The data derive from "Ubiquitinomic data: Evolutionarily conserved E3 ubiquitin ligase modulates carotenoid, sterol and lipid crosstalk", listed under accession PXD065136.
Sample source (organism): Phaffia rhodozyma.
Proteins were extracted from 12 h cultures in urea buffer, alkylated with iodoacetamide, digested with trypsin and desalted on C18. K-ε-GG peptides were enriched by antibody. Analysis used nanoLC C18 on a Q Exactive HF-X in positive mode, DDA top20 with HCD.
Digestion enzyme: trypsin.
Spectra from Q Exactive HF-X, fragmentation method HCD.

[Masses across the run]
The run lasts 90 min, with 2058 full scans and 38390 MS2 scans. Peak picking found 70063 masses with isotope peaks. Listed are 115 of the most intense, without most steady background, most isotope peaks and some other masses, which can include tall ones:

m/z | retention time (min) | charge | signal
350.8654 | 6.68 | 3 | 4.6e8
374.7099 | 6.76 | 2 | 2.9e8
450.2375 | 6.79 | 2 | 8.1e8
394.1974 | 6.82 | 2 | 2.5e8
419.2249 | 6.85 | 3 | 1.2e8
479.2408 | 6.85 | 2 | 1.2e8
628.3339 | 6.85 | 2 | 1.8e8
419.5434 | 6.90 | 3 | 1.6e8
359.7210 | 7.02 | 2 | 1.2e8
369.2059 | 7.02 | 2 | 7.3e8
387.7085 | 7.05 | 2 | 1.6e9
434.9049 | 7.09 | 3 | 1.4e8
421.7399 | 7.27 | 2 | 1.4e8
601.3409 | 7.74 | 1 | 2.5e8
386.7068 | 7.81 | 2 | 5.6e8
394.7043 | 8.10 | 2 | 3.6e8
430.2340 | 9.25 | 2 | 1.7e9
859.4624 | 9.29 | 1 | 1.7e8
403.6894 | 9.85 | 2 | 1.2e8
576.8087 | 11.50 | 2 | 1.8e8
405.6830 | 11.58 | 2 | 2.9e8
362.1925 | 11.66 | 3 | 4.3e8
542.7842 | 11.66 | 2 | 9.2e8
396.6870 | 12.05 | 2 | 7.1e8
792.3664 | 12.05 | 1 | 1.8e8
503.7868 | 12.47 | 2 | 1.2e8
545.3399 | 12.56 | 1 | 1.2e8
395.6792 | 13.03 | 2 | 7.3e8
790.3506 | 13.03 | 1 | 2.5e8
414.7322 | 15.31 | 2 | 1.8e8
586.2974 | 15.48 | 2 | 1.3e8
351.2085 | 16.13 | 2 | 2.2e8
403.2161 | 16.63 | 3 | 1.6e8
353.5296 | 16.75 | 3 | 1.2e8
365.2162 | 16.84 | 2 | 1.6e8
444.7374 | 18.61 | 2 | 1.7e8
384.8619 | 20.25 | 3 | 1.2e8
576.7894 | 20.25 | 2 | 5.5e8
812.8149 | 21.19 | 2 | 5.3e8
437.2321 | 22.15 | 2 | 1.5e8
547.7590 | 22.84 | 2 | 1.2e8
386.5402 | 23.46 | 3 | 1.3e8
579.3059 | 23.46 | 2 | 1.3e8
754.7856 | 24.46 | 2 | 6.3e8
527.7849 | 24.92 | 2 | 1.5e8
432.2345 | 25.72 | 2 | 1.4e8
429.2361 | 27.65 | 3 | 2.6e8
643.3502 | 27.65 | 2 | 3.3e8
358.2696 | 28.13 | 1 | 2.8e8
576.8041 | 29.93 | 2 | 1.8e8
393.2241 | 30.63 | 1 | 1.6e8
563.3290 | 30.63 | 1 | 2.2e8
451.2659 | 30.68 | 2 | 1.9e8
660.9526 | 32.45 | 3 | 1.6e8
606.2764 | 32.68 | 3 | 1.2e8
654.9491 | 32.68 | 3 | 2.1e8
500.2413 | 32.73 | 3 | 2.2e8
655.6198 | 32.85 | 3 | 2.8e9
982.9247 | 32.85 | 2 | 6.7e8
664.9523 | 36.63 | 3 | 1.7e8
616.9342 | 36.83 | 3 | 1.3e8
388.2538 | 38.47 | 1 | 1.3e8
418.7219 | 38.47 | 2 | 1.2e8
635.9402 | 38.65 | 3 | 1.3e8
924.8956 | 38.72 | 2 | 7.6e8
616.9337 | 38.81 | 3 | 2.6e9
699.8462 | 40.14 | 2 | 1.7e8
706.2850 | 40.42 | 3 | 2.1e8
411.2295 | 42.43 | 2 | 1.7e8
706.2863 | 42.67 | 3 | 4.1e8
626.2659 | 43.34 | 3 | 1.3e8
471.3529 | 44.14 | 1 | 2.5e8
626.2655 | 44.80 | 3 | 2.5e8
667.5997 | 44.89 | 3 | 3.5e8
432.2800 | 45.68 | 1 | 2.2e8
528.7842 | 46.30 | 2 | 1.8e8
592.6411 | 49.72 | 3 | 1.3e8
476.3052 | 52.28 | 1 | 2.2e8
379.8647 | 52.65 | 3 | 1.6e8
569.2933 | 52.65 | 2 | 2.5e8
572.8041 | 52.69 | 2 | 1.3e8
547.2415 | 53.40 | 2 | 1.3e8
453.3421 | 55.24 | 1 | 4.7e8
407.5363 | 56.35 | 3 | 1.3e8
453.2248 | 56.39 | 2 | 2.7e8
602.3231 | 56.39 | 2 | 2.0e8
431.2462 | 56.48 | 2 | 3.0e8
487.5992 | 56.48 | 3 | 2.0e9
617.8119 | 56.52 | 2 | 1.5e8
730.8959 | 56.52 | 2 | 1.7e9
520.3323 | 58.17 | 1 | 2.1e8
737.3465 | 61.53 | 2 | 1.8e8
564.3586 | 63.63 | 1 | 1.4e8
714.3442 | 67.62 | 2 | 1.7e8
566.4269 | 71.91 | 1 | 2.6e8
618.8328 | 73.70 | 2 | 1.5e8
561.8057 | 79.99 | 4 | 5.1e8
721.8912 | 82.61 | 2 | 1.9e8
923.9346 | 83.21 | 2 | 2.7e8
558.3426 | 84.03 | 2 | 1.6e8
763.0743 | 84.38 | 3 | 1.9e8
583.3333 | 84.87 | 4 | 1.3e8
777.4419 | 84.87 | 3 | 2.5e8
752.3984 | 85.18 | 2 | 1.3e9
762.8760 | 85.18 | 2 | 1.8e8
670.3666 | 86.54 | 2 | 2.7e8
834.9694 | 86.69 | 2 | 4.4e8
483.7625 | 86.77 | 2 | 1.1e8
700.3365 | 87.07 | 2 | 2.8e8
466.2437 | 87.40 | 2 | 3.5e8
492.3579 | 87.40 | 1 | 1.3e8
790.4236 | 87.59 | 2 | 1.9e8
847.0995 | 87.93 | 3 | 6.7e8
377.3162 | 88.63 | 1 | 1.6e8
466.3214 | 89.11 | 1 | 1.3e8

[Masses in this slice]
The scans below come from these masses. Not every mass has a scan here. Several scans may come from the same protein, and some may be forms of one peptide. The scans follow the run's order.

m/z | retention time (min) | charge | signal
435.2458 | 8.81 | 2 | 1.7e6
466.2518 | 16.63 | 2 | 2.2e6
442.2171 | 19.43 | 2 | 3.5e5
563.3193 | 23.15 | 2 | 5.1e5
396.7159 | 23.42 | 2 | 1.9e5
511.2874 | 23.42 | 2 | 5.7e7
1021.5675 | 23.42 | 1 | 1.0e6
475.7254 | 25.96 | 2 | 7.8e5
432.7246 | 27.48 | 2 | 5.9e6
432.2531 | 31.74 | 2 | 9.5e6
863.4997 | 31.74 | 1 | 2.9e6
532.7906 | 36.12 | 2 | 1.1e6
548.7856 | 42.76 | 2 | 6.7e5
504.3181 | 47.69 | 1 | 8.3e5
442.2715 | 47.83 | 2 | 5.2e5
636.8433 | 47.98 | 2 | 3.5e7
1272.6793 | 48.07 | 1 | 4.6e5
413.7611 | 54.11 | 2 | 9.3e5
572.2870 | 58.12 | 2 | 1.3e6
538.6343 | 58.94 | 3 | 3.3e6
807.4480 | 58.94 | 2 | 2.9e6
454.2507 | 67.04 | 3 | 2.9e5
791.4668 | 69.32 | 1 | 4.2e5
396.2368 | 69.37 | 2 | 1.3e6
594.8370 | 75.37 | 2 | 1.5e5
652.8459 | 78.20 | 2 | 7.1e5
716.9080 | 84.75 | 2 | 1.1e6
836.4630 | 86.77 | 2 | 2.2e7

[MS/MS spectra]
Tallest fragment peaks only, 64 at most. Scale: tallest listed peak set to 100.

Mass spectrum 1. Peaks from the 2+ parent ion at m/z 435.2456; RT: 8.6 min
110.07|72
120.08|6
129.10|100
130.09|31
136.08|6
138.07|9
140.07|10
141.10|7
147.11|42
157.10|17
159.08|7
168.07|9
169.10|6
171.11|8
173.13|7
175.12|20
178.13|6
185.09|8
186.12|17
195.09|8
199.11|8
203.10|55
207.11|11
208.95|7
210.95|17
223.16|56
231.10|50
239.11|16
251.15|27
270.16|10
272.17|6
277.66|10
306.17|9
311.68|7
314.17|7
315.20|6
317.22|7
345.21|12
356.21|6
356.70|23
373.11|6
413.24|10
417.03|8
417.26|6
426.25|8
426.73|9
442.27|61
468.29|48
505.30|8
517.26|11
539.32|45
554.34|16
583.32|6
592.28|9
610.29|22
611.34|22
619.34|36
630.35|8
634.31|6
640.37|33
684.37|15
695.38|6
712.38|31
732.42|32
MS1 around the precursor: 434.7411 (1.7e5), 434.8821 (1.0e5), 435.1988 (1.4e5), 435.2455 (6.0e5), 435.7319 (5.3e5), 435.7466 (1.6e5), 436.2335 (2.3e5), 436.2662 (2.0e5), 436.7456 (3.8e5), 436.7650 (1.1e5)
Peak assignments:
H immonium 110.07
y1-H2O 129.10
y1-NH3 130.09
y1 147.11
a2 223.16
b2 251.15
y3 317.22
y5 505.30
b6-H2O 592.28
b6 610.29
y6 619.34
y7 732.42
Plausible peptides: {"HINSTGLK": 0.99}
Probably co-isolated: TETPPPTK, 2+, precursor 435.73. Ions: b2 231.10, y3 345.21, y4 442.27, y5 539.32, y6 640.37

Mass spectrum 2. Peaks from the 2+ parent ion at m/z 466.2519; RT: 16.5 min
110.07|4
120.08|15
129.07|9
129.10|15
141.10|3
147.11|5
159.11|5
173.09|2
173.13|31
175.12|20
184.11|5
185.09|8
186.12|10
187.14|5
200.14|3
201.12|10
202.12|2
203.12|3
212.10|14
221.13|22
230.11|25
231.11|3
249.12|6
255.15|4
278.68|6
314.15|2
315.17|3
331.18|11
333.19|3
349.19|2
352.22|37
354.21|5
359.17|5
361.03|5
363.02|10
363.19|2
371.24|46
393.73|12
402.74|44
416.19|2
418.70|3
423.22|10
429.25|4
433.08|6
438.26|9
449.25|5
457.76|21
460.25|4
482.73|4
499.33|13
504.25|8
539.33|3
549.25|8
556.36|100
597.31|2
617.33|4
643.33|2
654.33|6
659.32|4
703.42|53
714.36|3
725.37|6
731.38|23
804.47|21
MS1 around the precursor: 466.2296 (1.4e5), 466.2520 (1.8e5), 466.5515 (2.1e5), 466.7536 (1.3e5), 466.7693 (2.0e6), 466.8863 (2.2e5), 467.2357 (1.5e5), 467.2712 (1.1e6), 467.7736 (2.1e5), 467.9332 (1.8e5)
Peak assignments:
a2 173.13
y1 175.12
b2 201.12
b3 315.17
y4 504.25
y5 617.33
b6 643.33
y6-NH3 714.36
y6 731.38
Plausible peptides: {"TVNITNNR": 0.90}

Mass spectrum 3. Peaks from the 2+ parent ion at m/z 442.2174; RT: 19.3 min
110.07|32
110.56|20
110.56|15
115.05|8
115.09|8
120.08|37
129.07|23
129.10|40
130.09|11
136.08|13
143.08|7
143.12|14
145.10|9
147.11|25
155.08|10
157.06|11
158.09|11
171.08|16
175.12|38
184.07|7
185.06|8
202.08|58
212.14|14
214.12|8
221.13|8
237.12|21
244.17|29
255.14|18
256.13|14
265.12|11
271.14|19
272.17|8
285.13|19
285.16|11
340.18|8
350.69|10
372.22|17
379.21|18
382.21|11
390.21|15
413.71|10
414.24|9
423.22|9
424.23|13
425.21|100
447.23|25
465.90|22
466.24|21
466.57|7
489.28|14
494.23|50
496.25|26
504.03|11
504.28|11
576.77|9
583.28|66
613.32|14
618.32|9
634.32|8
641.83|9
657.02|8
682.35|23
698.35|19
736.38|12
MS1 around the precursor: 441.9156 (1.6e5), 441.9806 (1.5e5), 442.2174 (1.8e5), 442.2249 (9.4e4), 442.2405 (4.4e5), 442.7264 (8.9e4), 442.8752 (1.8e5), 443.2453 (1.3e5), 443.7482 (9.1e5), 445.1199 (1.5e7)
Peak assignments:
F immonium 120.08
y1-NH3 158.09
y1 175.12
b2-H2O 184.07
b2-NH3 185.06
b2 202.08
y4 496.25
y5 583.28
y6 682.35
Plausible peptides: {"SNVSSFSR": 0.98}

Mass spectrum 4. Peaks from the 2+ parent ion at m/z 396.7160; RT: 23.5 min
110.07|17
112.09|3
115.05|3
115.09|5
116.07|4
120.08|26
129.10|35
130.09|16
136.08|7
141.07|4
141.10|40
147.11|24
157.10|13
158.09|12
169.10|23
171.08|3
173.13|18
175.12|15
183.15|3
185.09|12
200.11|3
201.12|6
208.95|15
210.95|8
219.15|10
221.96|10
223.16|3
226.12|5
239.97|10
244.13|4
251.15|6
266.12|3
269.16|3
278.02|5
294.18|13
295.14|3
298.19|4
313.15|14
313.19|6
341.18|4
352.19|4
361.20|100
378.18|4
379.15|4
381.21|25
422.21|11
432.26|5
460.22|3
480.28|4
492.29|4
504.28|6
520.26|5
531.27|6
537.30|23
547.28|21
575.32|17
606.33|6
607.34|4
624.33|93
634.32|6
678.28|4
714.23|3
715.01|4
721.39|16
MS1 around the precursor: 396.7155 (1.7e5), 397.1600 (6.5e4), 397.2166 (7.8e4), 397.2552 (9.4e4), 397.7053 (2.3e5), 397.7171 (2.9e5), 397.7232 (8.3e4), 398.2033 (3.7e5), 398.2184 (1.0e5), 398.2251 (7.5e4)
Peak assignments:
F immonium 120.08
y1-H2O 129.10
y1-NH3 130.09
a2 141.10
y1 147.11
internal-GV 157.10
b2 169.10
internal-PS 185.09
internal-SGV-H2O 226.12
internal-SGV 244.13
y2 294.18
b4-H2O 295.14
b4 313.15
internal-PSGV 341.18
y7-H2O²⁺ 352.19
y7²⁺ 361.20
y3 381.21
y4 480.28
y5 537.30
y6-H2O 606.33
y6 624.33
y7 721.39
Plausible peptides: {"APSGVSFK": 0.99}

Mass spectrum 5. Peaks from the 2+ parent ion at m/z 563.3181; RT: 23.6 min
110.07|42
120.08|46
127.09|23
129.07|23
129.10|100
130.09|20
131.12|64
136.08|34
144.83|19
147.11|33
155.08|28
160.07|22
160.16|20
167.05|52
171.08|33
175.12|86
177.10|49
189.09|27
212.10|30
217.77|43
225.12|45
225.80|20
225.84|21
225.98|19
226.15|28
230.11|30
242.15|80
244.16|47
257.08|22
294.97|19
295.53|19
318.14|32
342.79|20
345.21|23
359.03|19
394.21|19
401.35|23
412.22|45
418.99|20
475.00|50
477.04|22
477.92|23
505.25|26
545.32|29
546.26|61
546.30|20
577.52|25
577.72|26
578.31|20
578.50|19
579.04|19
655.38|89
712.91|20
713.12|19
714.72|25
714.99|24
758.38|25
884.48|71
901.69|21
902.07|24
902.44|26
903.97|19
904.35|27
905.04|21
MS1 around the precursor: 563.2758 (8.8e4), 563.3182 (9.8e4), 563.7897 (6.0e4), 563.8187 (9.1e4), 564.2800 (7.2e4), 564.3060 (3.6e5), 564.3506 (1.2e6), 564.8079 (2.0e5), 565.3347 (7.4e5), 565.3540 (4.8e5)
Peak assignments:
y1-H2O 129.10
y1-NH3 130.09
y1 147.11
b2-NH3 225.12
y2-H2O 226.15
b2 242.15
y2 244.16
y3 345.21
y6 655.38
y8 884.48
Plausible peptides: {"LQTQPNVTPK": 0.85, "other": 0.15}

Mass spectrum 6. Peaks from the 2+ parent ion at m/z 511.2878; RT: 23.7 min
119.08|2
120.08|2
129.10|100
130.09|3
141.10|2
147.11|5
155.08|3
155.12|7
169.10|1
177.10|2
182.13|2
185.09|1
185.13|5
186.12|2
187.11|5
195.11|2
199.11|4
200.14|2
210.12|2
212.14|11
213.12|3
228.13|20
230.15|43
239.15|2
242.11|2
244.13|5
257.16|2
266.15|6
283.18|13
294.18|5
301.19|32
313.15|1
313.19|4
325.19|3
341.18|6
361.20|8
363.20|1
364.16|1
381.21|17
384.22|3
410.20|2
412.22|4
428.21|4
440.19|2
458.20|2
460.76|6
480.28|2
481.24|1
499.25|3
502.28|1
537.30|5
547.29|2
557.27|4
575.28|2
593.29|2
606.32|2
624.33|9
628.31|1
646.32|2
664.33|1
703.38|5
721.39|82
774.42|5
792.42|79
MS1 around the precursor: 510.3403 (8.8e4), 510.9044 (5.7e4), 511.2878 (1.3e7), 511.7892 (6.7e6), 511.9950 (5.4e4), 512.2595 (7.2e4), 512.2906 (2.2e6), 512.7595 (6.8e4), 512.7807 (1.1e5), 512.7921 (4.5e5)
Relative to scan 4, this peptide measures about 229.14 Da heavier. Recurring here: that scan's y1, y2, y3, y4, y5, y6, y7 and y7²⁺.
Peak assignments:
F immonium 120.08
y1-H2O 129.10
y1-NH3 130.09
internal-AP-CO 141.10
y1 147.11
internal-AP 169.10
internal-PS 185.09
internal-VS 187.11
internal-KA 200.14
b2-H2O 212.14
b2-NH3 213.12
b2 230.15
internal-PSG 242.11
internal-SGV 244.13
b3-H2O 283.18
y2 294.18
b3 301.19
internal-APSG 313.15
internal-PSGV 341.18
y7²⁺ 361.20
y3-H2O 363.20
y3 381.21
internal-KAPS 384.22
internal-PSGVS 428.21
y9²⁺ 460.76
y4 480.28
p-H2O²⁺ 502.28
y5 537.30
internal-PSGVSF 575.28
y6-H2O 606.32
y6 624.33
y7-H2O 703.38
y7 721.39
y8-H2O 774.42
y8 792.42
Plausible peptides: {"TKAPSGVSFK": 0.99}

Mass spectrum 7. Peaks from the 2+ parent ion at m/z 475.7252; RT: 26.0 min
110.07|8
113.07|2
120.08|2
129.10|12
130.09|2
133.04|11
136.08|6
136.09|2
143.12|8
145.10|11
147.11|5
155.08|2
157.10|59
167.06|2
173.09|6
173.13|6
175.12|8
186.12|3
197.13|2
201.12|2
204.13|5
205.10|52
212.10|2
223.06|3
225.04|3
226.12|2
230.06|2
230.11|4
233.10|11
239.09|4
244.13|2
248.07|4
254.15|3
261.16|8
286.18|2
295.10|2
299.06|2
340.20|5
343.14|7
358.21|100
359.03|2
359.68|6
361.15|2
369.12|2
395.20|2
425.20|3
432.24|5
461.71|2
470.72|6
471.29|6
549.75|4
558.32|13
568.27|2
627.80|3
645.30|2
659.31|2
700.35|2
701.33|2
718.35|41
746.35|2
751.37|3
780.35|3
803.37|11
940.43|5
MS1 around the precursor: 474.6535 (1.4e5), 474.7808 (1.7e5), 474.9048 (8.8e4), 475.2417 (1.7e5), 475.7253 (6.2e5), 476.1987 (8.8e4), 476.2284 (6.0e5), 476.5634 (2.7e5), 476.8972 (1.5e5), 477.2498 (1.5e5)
Peak assignments:
y1-H2O 129.10
y1-NH3 130.09
C(cam) immonium 133.04
y1 147.11
internal-PG 155.08
internal-SI-CO 173.13
y2-H2O 186.12
internal-SI 201.12
y2 204.13
a2 205.10
internal-PGG 212.10
internal-C[Carbamidomethyl]S-H2O 230.06
b2 233.10
y3-NH3 244.13
internal-C[Carbamidomethyl]S 248.07
y3 261.16
y4-H2O 340.20
internal-C[Carbamidomethyl]SI-H2O 343.14
y4 358.21
y7²⁺ 359.68
internal-C[Carbamidomethyl]SI 361.15
y8²⁺ 425.20
y5 471.29
y6 558.32
y7-H2O 700.35
y7-NH3 701.33
y7 718.35
Plausible peptides: {"TMC[Carbamidomethyl]SIPGGK": 0.99}
Probably co-isolated: TAGVSAHGTSYGYR, 3+, precursor 476.23. Ions: b2 173.09, y1 175.12, b3 230.11, y3 395.20, y5 645.30, y6 746.35, y7 803.37, y8 940.43

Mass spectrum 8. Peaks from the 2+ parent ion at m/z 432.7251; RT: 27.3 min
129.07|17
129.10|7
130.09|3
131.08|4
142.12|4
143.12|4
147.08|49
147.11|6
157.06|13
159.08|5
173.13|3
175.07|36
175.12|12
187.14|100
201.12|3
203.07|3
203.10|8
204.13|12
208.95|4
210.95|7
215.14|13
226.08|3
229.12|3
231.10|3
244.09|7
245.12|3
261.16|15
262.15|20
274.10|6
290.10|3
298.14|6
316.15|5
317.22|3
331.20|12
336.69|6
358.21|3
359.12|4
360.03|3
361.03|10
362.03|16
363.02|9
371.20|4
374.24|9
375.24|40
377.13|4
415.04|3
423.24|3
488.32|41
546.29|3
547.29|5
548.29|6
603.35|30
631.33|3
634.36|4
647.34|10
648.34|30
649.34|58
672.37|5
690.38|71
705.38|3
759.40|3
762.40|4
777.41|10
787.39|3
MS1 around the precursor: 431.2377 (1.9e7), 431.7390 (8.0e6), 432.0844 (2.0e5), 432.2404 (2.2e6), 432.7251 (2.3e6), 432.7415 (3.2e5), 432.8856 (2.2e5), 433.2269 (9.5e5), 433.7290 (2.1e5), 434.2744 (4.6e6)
Peak assignments:
a2 147.08
b2-H2O 157.06
internal-LS-CO 173.13
b2 175.07
y1 175.12
internal-LS 201.12
internal-SD 203.07
internal-DL 229.12
b3-H2O 244.09
y2-NH3 245.12
y2 262.15
internal-SSD 290.10
internal-SDL-H2O 298.14
internal-SDL 316.15
y6-H2O²⁺ 336.69
y3-NH3 358.21
b4-H2O 359.12
y3 375.24
b4 377.13
y4 488.32
y5 603.35
y6-H2O 672.37
y6 690.38
y7-H2O 759.40
y7 777.41
Plausible peptides: {"SSSDLLSR": 0.99}
Probably co-isolated: TITGDLGGK, 2+, precursor 431.24. Ions: y1 147.11, y2 204.13, b2 215.14, y3 261.16, y4 374.24, y6 546.29, y7 647.34

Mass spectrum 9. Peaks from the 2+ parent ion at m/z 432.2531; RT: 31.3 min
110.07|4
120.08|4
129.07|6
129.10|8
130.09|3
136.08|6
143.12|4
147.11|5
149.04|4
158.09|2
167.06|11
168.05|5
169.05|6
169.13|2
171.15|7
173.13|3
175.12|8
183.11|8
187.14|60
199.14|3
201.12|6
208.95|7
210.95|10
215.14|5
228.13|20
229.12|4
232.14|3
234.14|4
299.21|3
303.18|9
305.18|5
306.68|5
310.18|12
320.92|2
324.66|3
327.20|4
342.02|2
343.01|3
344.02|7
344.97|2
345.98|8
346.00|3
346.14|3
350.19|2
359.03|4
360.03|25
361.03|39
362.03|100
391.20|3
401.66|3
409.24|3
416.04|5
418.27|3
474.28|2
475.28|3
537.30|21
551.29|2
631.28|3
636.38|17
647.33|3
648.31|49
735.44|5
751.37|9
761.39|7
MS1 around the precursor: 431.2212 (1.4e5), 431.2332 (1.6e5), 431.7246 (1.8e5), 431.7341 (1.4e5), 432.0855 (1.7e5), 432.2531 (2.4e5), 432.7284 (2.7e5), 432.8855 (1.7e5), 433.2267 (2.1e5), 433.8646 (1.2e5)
Peak assignments:
b2 129.07
y1-H2O 129.10
y1-NH3 130.09
Y immonium 136.08
y1 147.11
b3 228.13
a4 299.21
y2 310.18
b4 327.20
y3 409.24
y5 537.30
y7 735.44
Plausible peptides: {"GAVVGAVYK": 0.99}

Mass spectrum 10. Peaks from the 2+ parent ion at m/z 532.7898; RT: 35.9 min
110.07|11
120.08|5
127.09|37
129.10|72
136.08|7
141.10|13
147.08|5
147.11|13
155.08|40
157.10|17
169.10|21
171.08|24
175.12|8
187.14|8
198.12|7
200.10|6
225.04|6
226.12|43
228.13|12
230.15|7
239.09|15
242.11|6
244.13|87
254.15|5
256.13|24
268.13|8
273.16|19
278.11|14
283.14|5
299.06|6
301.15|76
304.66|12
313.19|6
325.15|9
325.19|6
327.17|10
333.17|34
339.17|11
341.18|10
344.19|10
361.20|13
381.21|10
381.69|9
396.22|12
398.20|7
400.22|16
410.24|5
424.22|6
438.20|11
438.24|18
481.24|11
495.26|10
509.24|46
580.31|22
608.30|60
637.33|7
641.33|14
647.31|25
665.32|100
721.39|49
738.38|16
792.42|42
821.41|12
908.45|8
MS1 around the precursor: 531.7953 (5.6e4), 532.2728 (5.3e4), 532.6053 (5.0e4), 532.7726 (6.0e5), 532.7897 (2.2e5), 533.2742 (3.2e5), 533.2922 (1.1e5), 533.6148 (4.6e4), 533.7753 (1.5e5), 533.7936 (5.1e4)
Peak assignments:
F immonium 120.08
y1-H2O 129.10
y1 147.11
b2-NH3 256.13
b2 273.16
b3-NH3 327.17
b3 344.19
y7²⁺ 361.20
y3 381.21
b4-NH3 424.22
y7 721.39
y8 792.42
Plausible peptides: {"[Carbamyl]-TKAPSGVSFK": 0.35, "other": 0.65}

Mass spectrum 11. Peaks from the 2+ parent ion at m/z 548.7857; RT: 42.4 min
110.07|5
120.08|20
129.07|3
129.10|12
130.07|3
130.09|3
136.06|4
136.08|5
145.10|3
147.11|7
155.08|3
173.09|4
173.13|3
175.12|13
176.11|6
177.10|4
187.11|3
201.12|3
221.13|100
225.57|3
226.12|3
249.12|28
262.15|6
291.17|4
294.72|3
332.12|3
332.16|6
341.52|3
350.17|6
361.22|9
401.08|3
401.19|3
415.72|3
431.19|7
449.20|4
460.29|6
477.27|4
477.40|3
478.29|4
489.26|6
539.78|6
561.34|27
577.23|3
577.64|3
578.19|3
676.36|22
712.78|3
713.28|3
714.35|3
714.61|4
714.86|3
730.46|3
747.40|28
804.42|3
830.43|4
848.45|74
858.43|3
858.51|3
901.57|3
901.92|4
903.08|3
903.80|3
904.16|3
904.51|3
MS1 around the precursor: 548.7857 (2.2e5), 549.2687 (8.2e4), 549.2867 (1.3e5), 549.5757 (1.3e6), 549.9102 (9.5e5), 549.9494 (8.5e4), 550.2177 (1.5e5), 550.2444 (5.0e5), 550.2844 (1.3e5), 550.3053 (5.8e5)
Peak assignments:
F immonium 120.08
internal-TA-CO 145.10
internal-TA-H2O 155.08
internal-TA 173.09
internal-TV-CO 173.13
y1 175.12
internal-VS 187.11
internal-TV 201.12
a2 221.13
b2 249.12
y2 262.15
b3-H2O 332.16
b3 350.17
y3 361.22
y8-H2O²⁺ 415.72
y4 460.29
y9-H2O²⁺ 489.26
p-H2O²⁺ 539.78
y5 561.34
y6 676.36
y7 747.40
y8-H2O 830.43
y8 848.45
Plausible peptides: {"TFTADTVVSR": 0.99}

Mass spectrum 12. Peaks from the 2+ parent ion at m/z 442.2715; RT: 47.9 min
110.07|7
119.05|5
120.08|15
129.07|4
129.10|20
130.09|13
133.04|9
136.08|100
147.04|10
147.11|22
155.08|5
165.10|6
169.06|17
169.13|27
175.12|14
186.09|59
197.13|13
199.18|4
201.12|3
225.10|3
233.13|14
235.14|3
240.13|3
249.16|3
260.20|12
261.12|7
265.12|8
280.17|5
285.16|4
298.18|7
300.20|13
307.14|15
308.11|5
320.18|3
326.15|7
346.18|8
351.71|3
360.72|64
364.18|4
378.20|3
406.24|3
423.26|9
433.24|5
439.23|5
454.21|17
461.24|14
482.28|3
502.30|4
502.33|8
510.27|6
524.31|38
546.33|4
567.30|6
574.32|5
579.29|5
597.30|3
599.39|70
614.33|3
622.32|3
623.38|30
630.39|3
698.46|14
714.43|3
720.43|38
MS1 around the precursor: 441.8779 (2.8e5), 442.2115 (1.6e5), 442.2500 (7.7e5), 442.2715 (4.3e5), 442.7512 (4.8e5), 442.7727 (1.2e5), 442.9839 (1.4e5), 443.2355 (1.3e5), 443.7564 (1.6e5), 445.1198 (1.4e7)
Peak assignments:
b2-NH3 169.06
y1 175.12
b2 186.09
internal-VPT-H2O 280.17
b3 285.16
internal-VPT 298.18
y5²⁺ 300.20
y4 502.33
y5 599.39
y6 698.46
Plausible peptides: {"GQVPTLIR": 0.95}
Probably co-isolated: TSHLASC[Carbamidomethyl]IFC[Carbamidomethyl]K, 3+, precursor 441.88. Ions: y1 147.11, y2 307.14, b3 326.15, b4 439.23, y3 454.21, b5 510.27, y4 567.30, b6 597.30

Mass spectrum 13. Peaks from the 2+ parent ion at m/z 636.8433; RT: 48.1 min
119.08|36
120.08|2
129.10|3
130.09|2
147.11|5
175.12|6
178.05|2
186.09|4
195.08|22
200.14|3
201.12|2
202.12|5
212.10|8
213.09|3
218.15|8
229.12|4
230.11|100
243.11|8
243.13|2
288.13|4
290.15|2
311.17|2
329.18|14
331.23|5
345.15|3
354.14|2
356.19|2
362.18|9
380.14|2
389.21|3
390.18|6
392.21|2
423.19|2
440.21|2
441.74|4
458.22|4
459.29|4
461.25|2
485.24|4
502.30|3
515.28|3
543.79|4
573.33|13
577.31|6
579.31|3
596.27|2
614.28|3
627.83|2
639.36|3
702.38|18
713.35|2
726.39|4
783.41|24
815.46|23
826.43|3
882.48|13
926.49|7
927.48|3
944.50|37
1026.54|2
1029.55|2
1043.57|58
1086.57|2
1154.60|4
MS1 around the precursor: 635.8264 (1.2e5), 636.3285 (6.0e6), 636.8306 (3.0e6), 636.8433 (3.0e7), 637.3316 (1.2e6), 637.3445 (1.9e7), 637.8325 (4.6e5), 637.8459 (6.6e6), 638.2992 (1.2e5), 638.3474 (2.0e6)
Peak assignments:
y1-H2O 129.10
y1-NH3 130.09
y1 147.11
y2-H2O 200.14
y2-NH3 201.12
a2 202.12
b2-H2O 212.10
b2-NH3 213.09
y2 218.15
internal-VE 229.12
b2 230.11
internal-NQ 243.11
internal-EL 243.13
b3-H2O 311.17
b3 329.18
y3 331.23
internal-NQL 356.19
b4-H2O 440.21
b4 458.22
y4 459.29
internal-LENQ 485.24
y5 573.33
y10-H2O²⁺ 577.31
y6 702.38
y7 815.46
y8-H2O 926.49
y8-NH3 927.48
y8 944.50
y9-NH3 1026.54
y9 1043.57
y10-NH3 1154.60
Plausible peptides: {"TQVELENQLAK": 0.99}

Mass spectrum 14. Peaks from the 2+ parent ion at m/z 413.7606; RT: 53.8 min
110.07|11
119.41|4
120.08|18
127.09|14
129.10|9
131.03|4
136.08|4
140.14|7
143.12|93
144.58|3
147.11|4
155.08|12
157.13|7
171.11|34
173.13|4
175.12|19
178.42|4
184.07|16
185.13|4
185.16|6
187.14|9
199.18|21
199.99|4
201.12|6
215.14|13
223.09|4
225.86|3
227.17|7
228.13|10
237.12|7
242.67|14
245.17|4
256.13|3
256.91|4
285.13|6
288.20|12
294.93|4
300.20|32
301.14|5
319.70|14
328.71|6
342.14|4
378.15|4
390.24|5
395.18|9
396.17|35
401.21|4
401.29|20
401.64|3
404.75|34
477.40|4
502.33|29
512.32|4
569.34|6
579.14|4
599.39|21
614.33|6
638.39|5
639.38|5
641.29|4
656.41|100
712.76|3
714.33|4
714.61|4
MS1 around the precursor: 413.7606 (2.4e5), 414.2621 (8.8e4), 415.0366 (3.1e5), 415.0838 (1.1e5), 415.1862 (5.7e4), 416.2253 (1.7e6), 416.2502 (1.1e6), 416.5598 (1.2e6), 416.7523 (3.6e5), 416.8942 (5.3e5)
Peak assignments:
internal-GP-CO 127.09
a2 143.12
internal-GP 155.08
b2 171.11
y1 175.12
internal-TL-CO 187.14
internal-LI-CO 199.18
internal-TL 215.14
internal-LI 227.17
b3 228.13
y4-H2O²⁺ 242.67
internal-GPT 256.13
y2 288.20
y5²⁺ 300.20
y6-H2O²⁺ 319.70
y6²⁺ 328.71
y3 401.29
p-H2O²⁺ 404.75
y4 502.33
y5 599.39
y6-H2O 638.39
y6-NH3 639.38
y6 656.41
Plausible peptides: {"GLGPTLIR": 0.99}

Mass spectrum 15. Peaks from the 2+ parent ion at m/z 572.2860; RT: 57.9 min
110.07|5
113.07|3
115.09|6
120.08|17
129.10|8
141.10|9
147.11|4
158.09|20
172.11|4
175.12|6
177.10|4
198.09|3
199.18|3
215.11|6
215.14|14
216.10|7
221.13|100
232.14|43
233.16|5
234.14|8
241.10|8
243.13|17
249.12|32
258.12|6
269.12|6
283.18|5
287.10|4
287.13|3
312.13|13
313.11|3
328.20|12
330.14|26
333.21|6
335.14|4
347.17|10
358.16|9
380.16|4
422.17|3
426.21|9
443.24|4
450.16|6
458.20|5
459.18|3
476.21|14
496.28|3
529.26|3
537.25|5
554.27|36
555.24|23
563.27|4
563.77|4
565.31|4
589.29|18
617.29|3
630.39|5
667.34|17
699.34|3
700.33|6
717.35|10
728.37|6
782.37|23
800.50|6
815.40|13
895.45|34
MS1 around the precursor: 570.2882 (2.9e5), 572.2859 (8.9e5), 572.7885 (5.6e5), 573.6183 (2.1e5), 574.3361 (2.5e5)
Peak assignments:
F immonium 120.08
y1-H2O 129.10
y1 147.11
a2 221.13
y2 234.14
b2 249.12
internal-DGN 287.10
y3 333.21
internal-GNY 335.14
internal-DGNY 450.16
y4 496.28
p-NH3²⁺ 563.77
y6 667.34
y7 782.37
y8 895.45
Plausible peptides: {"TFLDGNYVSK": 0.99}

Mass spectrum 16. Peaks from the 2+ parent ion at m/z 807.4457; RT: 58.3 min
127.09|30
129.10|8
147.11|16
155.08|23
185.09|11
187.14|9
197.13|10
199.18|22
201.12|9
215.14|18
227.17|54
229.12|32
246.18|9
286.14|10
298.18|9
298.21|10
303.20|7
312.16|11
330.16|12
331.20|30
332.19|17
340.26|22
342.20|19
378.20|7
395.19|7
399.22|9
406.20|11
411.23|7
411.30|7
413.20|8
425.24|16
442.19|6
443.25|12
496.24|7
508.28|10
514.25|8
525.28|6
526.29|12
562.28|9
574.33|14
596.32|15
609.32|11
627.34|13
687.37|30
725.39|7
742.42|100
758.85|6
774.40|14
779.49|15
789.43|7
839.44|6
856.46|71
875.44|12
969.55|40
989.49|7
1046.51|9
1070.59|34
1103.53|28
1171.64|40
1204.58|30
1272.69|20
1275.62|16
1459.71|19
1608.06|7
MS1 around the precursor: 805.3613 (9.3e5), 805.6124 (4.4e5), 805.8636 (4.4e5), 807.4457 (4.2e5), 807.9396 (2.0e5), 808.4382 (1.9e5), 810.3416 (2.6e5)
Peak assignments:
y1-H2O 129.10
y1 147.11
internal-LT-CO 187.14
internal-LT-H2O 197.13
a2 201.12
internal-LT 215.14
b2 229.12
internal-DLT-H2O 312.16
internal-DLT 330.16
y3 332.19
b3 342.20
internal-PAK[GG] 411.23
b4-H2O 425.24
b4 443.25
internal-NPAK[GG] 525.28
b5-H2O 526.29
y4 574.33
internal-PAK[GG]NA 596.32
b6-H2O 627.34
y6-NH3 725.39
y6 742.42
y7-NH3 839.44
y7 856.46
y8 969.55
y9 1070.59
y10 1171.64
y11 1272.69
Plausible peptides: {"LDLTTTLNPAK[GG]NAK": 0.99}

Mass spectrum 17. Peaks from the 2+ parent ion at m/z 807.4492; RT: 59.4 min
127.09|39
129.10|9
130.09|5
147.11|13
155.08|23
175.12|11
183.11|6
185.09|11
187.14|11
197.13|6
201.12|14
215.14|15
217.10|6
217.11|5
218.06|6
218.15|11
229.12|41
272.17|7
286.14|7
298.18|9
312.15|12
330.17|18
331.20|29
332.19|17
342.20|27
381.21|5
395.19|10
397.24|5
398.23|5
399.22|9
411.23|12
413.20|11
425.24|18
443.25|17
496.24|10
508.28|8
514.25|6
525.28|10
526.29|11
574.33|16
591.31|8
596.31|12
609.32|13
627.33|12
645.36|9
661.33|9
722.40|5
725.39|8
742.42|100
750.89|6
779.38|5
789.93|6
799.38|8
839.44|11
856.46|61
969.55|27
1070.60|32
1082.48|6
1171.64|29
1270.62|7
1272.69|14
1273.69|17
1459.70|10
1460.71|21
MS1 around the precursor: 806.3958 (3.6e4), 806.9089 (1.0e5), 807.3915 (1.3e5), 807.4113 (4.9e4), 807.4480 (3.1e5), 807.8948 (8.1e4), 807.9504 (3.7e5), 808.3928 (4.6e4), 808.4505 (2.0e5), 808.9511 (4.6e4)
The same precursor as scan 16. The peaks in common include that scan's y3, y4, y6, y7, y8, y9, y10 and y11.
Peak assignments:
y1-H2O 129.10
y1-NH3 130.09
y1 147.11
internal-LT-CO 187.14
internal-LT-H2O 197.13
a2 201.12
internal-LT 215.14
y2 218.15
b2 229.12
internal-DLT-H2O 312.15
internal-DLT 330.17
y3 332.19
b3 342.20
internal-PAK[GG] 411.23
b4-H2O 425.24
b4 443.25
internal-NPAK[GG] 525.28
b5-H2O 526.29
y4 574.33
internal-PAK[GG]NA 596.31
b6-H2O 627.33
y6-NH3 725.39
y6 742.42
y7-NH3 839.44
y7 856.46
y8 969.55
y9 1070.60
y10 1171.64
y11 1272.69
y11 isotope 1273.69
Plausible peptides: {"LDLTTTLNPAK[GG]NAK": 0.99}

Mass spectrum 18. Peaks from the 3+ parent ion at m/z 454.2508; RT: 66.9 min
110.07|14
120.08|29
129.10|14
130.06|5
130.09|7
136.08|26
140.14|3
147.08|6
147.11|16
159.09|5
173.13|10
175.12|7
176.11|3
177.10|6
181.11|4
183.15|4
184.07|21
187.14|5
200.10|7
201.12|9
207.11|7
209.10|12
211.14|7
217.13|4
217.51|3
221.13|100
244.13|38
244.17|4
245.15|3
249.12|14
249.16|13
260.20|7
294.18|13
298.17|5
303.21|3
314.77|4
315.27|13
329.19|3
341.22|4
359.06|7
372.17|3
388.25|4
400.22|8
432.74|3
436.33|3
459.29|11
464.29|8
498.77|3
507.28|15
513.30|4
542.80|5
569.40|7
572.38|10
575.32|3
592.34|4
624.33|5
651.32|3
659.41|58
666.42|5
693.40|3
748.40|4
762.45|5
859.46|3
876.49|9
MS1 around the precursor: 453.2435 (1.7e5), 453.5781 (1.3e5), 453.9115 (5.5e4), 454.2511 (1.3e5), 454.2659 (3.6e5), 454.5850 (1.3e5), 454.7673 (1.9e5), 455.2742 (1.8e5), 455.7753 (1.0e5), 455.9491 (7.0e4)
Peak assignments:
H immonium 110.07
F immonium 120.08
y1-H2O 129.10
y1-NH3 130.09
Y immonium 136.08
y1 147.11
a2 249.16
y2 294.18
internal-YAH 372.17
y4 464.29
y9-NH3²⁺ 498.77
y9²⁺ 507.28
y10²⁺ 542.80
y5-NH3 575.32
y5 592.34
y11²⁺ 624.33
y7 762.45
y8-NH3 859.46
y8 876.49
Plausible peptides: {"LYAHNGLQGIFK": 0.99}

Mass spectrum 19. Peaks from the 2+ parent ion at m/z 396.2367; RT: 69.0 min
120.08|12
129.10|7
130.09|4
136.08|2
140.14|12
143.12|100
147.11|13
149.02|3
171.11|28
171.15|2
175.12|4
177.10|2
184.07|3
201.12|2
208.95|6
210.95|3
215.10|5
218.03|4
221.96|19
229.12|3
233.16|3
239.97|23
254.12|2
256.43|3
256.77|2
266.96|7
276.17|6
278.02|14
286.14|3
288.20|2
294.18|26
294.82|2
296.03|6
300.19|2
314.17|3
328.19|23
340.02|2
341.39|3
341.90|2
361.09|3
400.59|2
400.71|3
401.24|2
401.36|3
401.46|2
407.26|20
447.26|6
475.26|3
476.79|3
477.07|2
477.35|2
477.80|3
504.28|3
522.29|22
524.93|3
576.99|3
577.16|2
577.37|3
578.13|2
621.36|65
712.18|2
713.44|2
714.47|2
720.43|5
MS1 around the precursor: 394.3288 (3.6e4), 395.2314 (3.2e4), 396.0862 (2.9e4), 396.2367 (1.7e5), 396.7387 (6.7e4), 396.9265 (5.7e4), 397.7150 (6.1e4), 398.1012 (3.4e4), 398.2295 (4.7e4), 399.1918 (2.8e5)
Peak assignments:
F immonium 120.08
y1-H2O 129.10
y1-NH3 130.09
a2 143.12
y1 147.11
b2 171.11
internal-DL-CO 201.12
internal-VD 215.10
internal-DL 229.12
y2-H2O 276.17
y2 294.18
internal-VVD 314.17
internal-VDL 328.19
y3 407.26
internal-VDLF 475.26
y4-H2O 504.28
y4 522.29
y5 621.36
y6 720.43
Plausible peptides: {"AVVDLFK": 0.99}

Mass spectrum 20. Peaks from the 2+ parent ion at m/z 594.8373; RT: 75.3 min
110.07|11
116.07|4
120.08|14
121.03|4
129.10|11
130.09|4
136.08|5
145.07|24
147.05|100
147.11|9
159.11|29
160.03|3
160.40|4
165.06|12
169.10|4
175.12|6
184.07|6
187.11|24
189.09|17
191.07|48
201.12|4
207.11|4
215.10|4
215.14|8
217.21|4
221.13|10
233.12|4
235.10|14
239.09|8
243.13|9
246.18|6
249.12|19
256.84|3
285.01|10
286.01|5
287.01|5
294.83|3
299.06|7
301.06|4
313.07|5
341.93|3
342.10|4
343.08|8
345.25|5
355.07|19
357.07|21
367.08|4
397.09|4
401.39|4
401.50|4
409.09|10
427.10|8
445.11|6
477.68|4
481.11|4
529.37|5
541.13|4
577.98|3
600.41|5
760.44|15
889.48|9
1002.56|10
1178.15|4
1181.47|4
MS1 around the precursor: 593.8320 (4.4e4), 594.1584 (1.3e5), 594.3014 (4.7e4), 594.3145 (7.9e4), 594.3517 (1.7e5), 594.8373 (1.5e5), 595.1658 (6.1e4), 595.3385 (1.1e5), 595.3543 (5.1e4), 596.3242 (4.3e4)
Peak assignments:
y1-H2O 129.10
y1-NH3 130.09
y1 147.11
a2 159.11
b2-H2O 169.10
b2 187.11
y2 246.18
y3 345.25
y5 529.37
y6 600.41
y7 760.44
y8 889.48
y9 1002.56
Plausible peptides: {"SVLEC[Carbamidomethyl]AALVVK": 0.99}

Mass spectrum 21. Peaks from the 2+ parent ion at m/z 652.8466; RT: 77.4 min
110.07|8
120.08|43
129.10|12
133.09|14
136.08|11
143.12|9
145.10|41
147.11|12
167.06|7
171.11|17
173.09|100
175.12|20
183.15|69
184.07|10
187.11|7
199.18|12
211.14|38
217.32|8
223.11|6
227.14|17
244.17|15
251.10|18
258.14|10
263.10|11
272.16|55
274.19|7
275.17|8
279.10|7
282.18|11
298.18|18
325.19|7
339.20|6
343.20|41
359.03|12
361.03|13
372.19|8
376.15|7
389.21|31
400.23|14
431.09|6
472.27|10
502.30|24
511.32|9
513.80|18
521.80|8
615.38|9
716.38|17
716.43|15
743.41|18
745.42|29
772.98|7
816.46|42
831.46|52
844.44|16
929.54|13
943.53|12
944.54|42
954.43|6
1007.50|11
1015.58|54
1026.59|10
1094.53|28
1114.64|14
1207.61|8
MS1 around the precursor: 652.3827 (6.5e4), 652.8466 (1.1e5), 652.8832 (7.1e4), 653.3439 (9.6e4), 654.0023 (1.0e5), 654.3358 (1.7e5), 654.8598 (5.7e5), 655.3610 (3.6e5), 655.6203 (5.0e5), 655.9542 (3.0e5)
Peak assignments:
Y immonium 136.08
y1 175.12
a2 251.10
y2 274.19
b2 279.10
b3 376.15
y10²⁺ 513.80
y7 745.42
y8 816.46
y9 929.54
y10 1026.59
Plausible peptides: {"DYPLAGTALEVR": 0.90}

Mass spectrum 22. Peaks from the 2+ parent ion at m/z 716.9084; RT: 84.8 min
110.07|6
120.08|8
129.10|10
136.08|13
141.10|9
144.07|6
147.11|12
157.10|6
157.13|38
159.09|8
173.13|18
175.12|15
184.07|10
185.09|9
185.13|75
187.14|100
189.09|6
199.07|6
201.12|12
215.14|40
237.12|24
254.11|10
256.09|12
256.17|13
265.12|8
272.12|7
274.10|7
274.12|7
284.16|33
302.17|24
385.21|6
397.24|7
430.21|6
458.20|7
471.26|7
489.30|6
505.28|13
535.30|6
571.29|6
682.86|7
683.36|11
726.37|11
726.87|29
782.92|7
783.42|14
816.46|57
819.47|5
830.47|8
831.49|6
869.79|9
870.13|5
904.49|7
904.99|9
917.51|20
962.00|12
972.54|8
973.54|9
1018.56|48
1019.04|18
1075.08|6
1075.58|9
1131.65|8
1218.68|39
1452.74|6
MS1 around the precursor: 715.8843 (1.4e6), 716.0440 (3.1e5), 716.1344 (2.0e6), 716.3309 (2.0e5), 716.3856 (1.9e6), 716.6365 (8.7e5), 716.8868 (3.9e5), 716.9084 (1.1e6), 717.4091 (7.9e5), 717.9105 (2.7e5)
Peak assignments:
y1-H2O 129.10
y1 147.11
internal-IS-CO 173.13
a2 187.14
internal-IS 201.12
b2 215.14
b3-H2O 284.16
b3 302.17
b4-H2O 397.24
y5 505.28
y8 816.46
y9 917.51
y10 1018.56
y11 1131.65
y12 1218.68
Plausible peptides: {"TISITTPTIGGLMK": 0.99}

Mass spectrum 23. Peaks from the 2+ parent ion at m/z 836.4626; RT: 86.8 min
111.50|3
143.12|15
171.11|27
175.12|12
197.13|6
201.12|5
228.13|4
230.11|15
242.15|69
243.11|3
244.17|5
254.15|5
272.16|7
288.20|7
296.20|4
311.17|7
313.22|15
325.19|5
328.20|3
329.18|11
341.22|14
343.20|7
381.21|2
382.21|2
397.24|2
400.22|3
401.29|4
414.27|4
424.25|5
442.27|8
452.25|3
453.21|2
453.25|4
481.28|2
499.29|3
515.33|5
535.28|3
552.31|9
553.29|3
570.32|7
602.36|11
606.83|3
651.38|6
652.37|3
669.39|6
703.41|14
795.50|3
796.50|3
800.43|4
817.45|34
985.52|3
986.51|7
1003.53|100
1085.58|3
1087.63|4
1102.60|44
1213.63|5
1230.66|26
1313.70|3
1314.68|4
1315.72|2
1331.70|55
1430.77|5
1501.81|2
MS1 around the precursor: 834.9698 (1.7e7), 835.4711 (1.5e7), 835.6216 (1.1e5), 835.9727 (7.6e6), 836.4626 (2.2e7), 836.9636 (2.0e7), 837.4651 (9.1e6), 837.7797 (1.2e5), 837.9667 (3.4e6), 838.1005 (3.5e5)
Peak assignments:
a2 143.12
b2 171.11
y1 175.12
internal-VT 201.12
internal-QV 228.13
internal-TQ 230.11
b3 242.15
internal-AVT-H2O 254.15
internal-AVT 272.16
y2 288.20
internal-VTQ-H2O 311.17
a4 313.22
internal-VTQ 329.18
b4 341.22
internal-AVTQ 400.22
y3 401.29
a5 414.27
b5-H2O 424.25
b5 442.27
y4 515.33
b6-H2O 552.31
b6-NH3 553.29
b6 570.32
y5 602.36
y10-H2O²⁺ 606.83
b7-H2O 651.38
b7-NH3 652.37
b7 669.39
y6 703.41
y7-NH3 800.43
y7 817.45
y8-H2O 985.52
y8-NH3 986.51
y8 1003.53
y9-NH3 1085.58
y9 1102.60
y10-NH3 1213.63
y10 1230.66
y11-H2O 1313.70
y11-NH3 1314.68
y11 1331.70
y12 1430.77
y13 1501.81
Plausible peptides: {"GLAVTQVWNTSNLLR": 0.99}

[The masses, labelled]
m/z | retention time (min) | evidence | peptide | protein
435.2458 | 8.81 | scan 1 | HINSTGLK | Mitochondrial carrier (A0A0F7SES4)
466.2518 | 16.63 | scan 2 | TVNITNNR | Mucoidy inhibitor A (A0A0F7SQX2)
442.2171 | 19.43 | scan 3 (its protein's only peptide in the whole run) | SNVSSFSR | L-lactate dehydrogenase (cytochrome) (A0A0F7SRZ6) (rests on one peptide)
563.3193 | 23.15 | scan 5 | LQTQPNVTPK | Mitochondrial carrier (A0A0F7SES4)
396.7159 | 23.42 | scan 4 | APSGVSFK | Voltage-dependent ion-selective channel (A0A0F7SW09)
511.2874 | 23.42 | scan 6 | TKAPSGVSFK | Voltage-dependent ion-selective channel (A0A0F7SW09)
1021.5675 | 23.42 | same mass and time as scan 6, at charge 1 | TKAPSGVSFK | Voltage-dependent ion-selective channel (A0A0F7SW09)
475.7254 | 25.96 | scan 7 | TMC[Carbamidomethyl]SIPGGK | Mucoidy inhibitor A (A0A0F7SQX2)
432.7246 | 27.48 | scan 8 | SSSDLLSR | Voltage-dependent ion-selective channel (A0A0F7SW09)
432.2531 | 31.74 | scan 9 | GAVVGAVYK | Voltage-dependent ion-selective channel (A0A0F7SW09)
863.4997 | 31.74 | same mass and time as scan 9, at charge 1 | GAVVGAVYK | Voltage-dependent ion-selective channel (A0A0F7SW09)
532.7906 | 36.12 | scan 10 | [Carbamyl]-TKAPSGVSFK (only a guess) | Voltage-dependent ion-selective channel (A0A0F7SW09), if the peptide is right
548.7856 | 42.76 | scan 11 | TFTADTVVSR | Voltage-dependent ion-selective channel (A0A0F7SW09)
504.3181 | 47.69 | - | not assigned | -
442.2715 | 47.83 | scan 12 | GQVPTLIR | Mitochondrial carrier (A0A0F7SES4)
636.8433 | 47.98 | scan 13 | TQVELENQLAK | Voltage-dependent ion-selective channel (A0A0F7SW09)
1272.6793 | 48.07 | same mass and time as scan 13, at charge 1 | TQVELENQLAK | Voltage-dependent ion-selective channel (A0A0F7SW09)
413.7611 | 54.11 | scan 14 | GLGPTLIR | Mitochondrial carrier (A0A0F7SES4)
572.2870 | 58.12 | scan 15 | TFLDGNYVSK | Mucoidy inhibitor A (A0A0F7SQX2)
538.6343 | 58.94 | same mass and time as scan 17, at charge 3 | LDLTTTLNPAK[GG]NAK | Voltage-dependent ion-selective channel (A0A0F7SW09)
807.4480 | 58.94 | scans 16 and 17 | LDLTTTLNPAK[GG]NAK | Voltage-dependent ion-selective channel (A0A0F7SW09)
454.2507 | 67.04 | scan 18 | LYAHNGLQGIFK | Mitochondrial carrier (A0A0F7SES4)
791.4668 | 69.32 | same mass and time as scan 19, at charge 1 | AVVDLFK | Voltage-dependent ion-selective channel (A0A0F7SW09)
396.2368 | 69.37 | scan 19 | AVVDLFK | Voltage-dependent ion-selective channel (A0A0F7SW09)
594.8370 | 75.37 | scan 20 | SVLEC[Carbamidomethyl]AALVVK | Mitochondrial carrier (A0A0F7SES4)
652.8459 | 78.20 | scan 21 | DYPLAGTALEVR | Voltage-dependent ion-selective channel (A0A0F7SW09)
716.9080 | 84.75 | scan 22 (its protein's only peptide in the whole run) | TISITTPTIGGLMK | DNA polymerase (A0A0F7SEI7) (rests on one peptide)
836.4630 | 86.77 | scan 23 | GLAVTQVWNTSNLLR | Voltage-dependent ion-selective channel (A0A0F7SW09)

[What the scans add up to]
- Scans 1, 5, 12, 14, 18 and 20: 6 peptides of Mitochondrial carrier (A0A0F7SES4, Phaffia rhodozyma). These scans cover residues 43-53, 129-138, 150-169, 188-195 and 264-271 of its 302 residues.
- Scans 2, 7 and 15: 3 peptides of Mucoidy inhibitor A (A0A0F7SQX2, Phaffia rhodozyma). These scans cover residues 412-421, 473-480 and 539-547 of its 566 residues.
- Scans 4, 6, 8, 9, 11, 13, 16, 17, 19, 21 and 23: 10 peptides of Voltage-dependent ion-selective channel (A0A0F7SW09, Phaffia rhodozyma). These scans cover residues 15-44, 70-95, 99-121, 129-135 and 138-147 of its 1167 residues. Scan 10 may belong here too.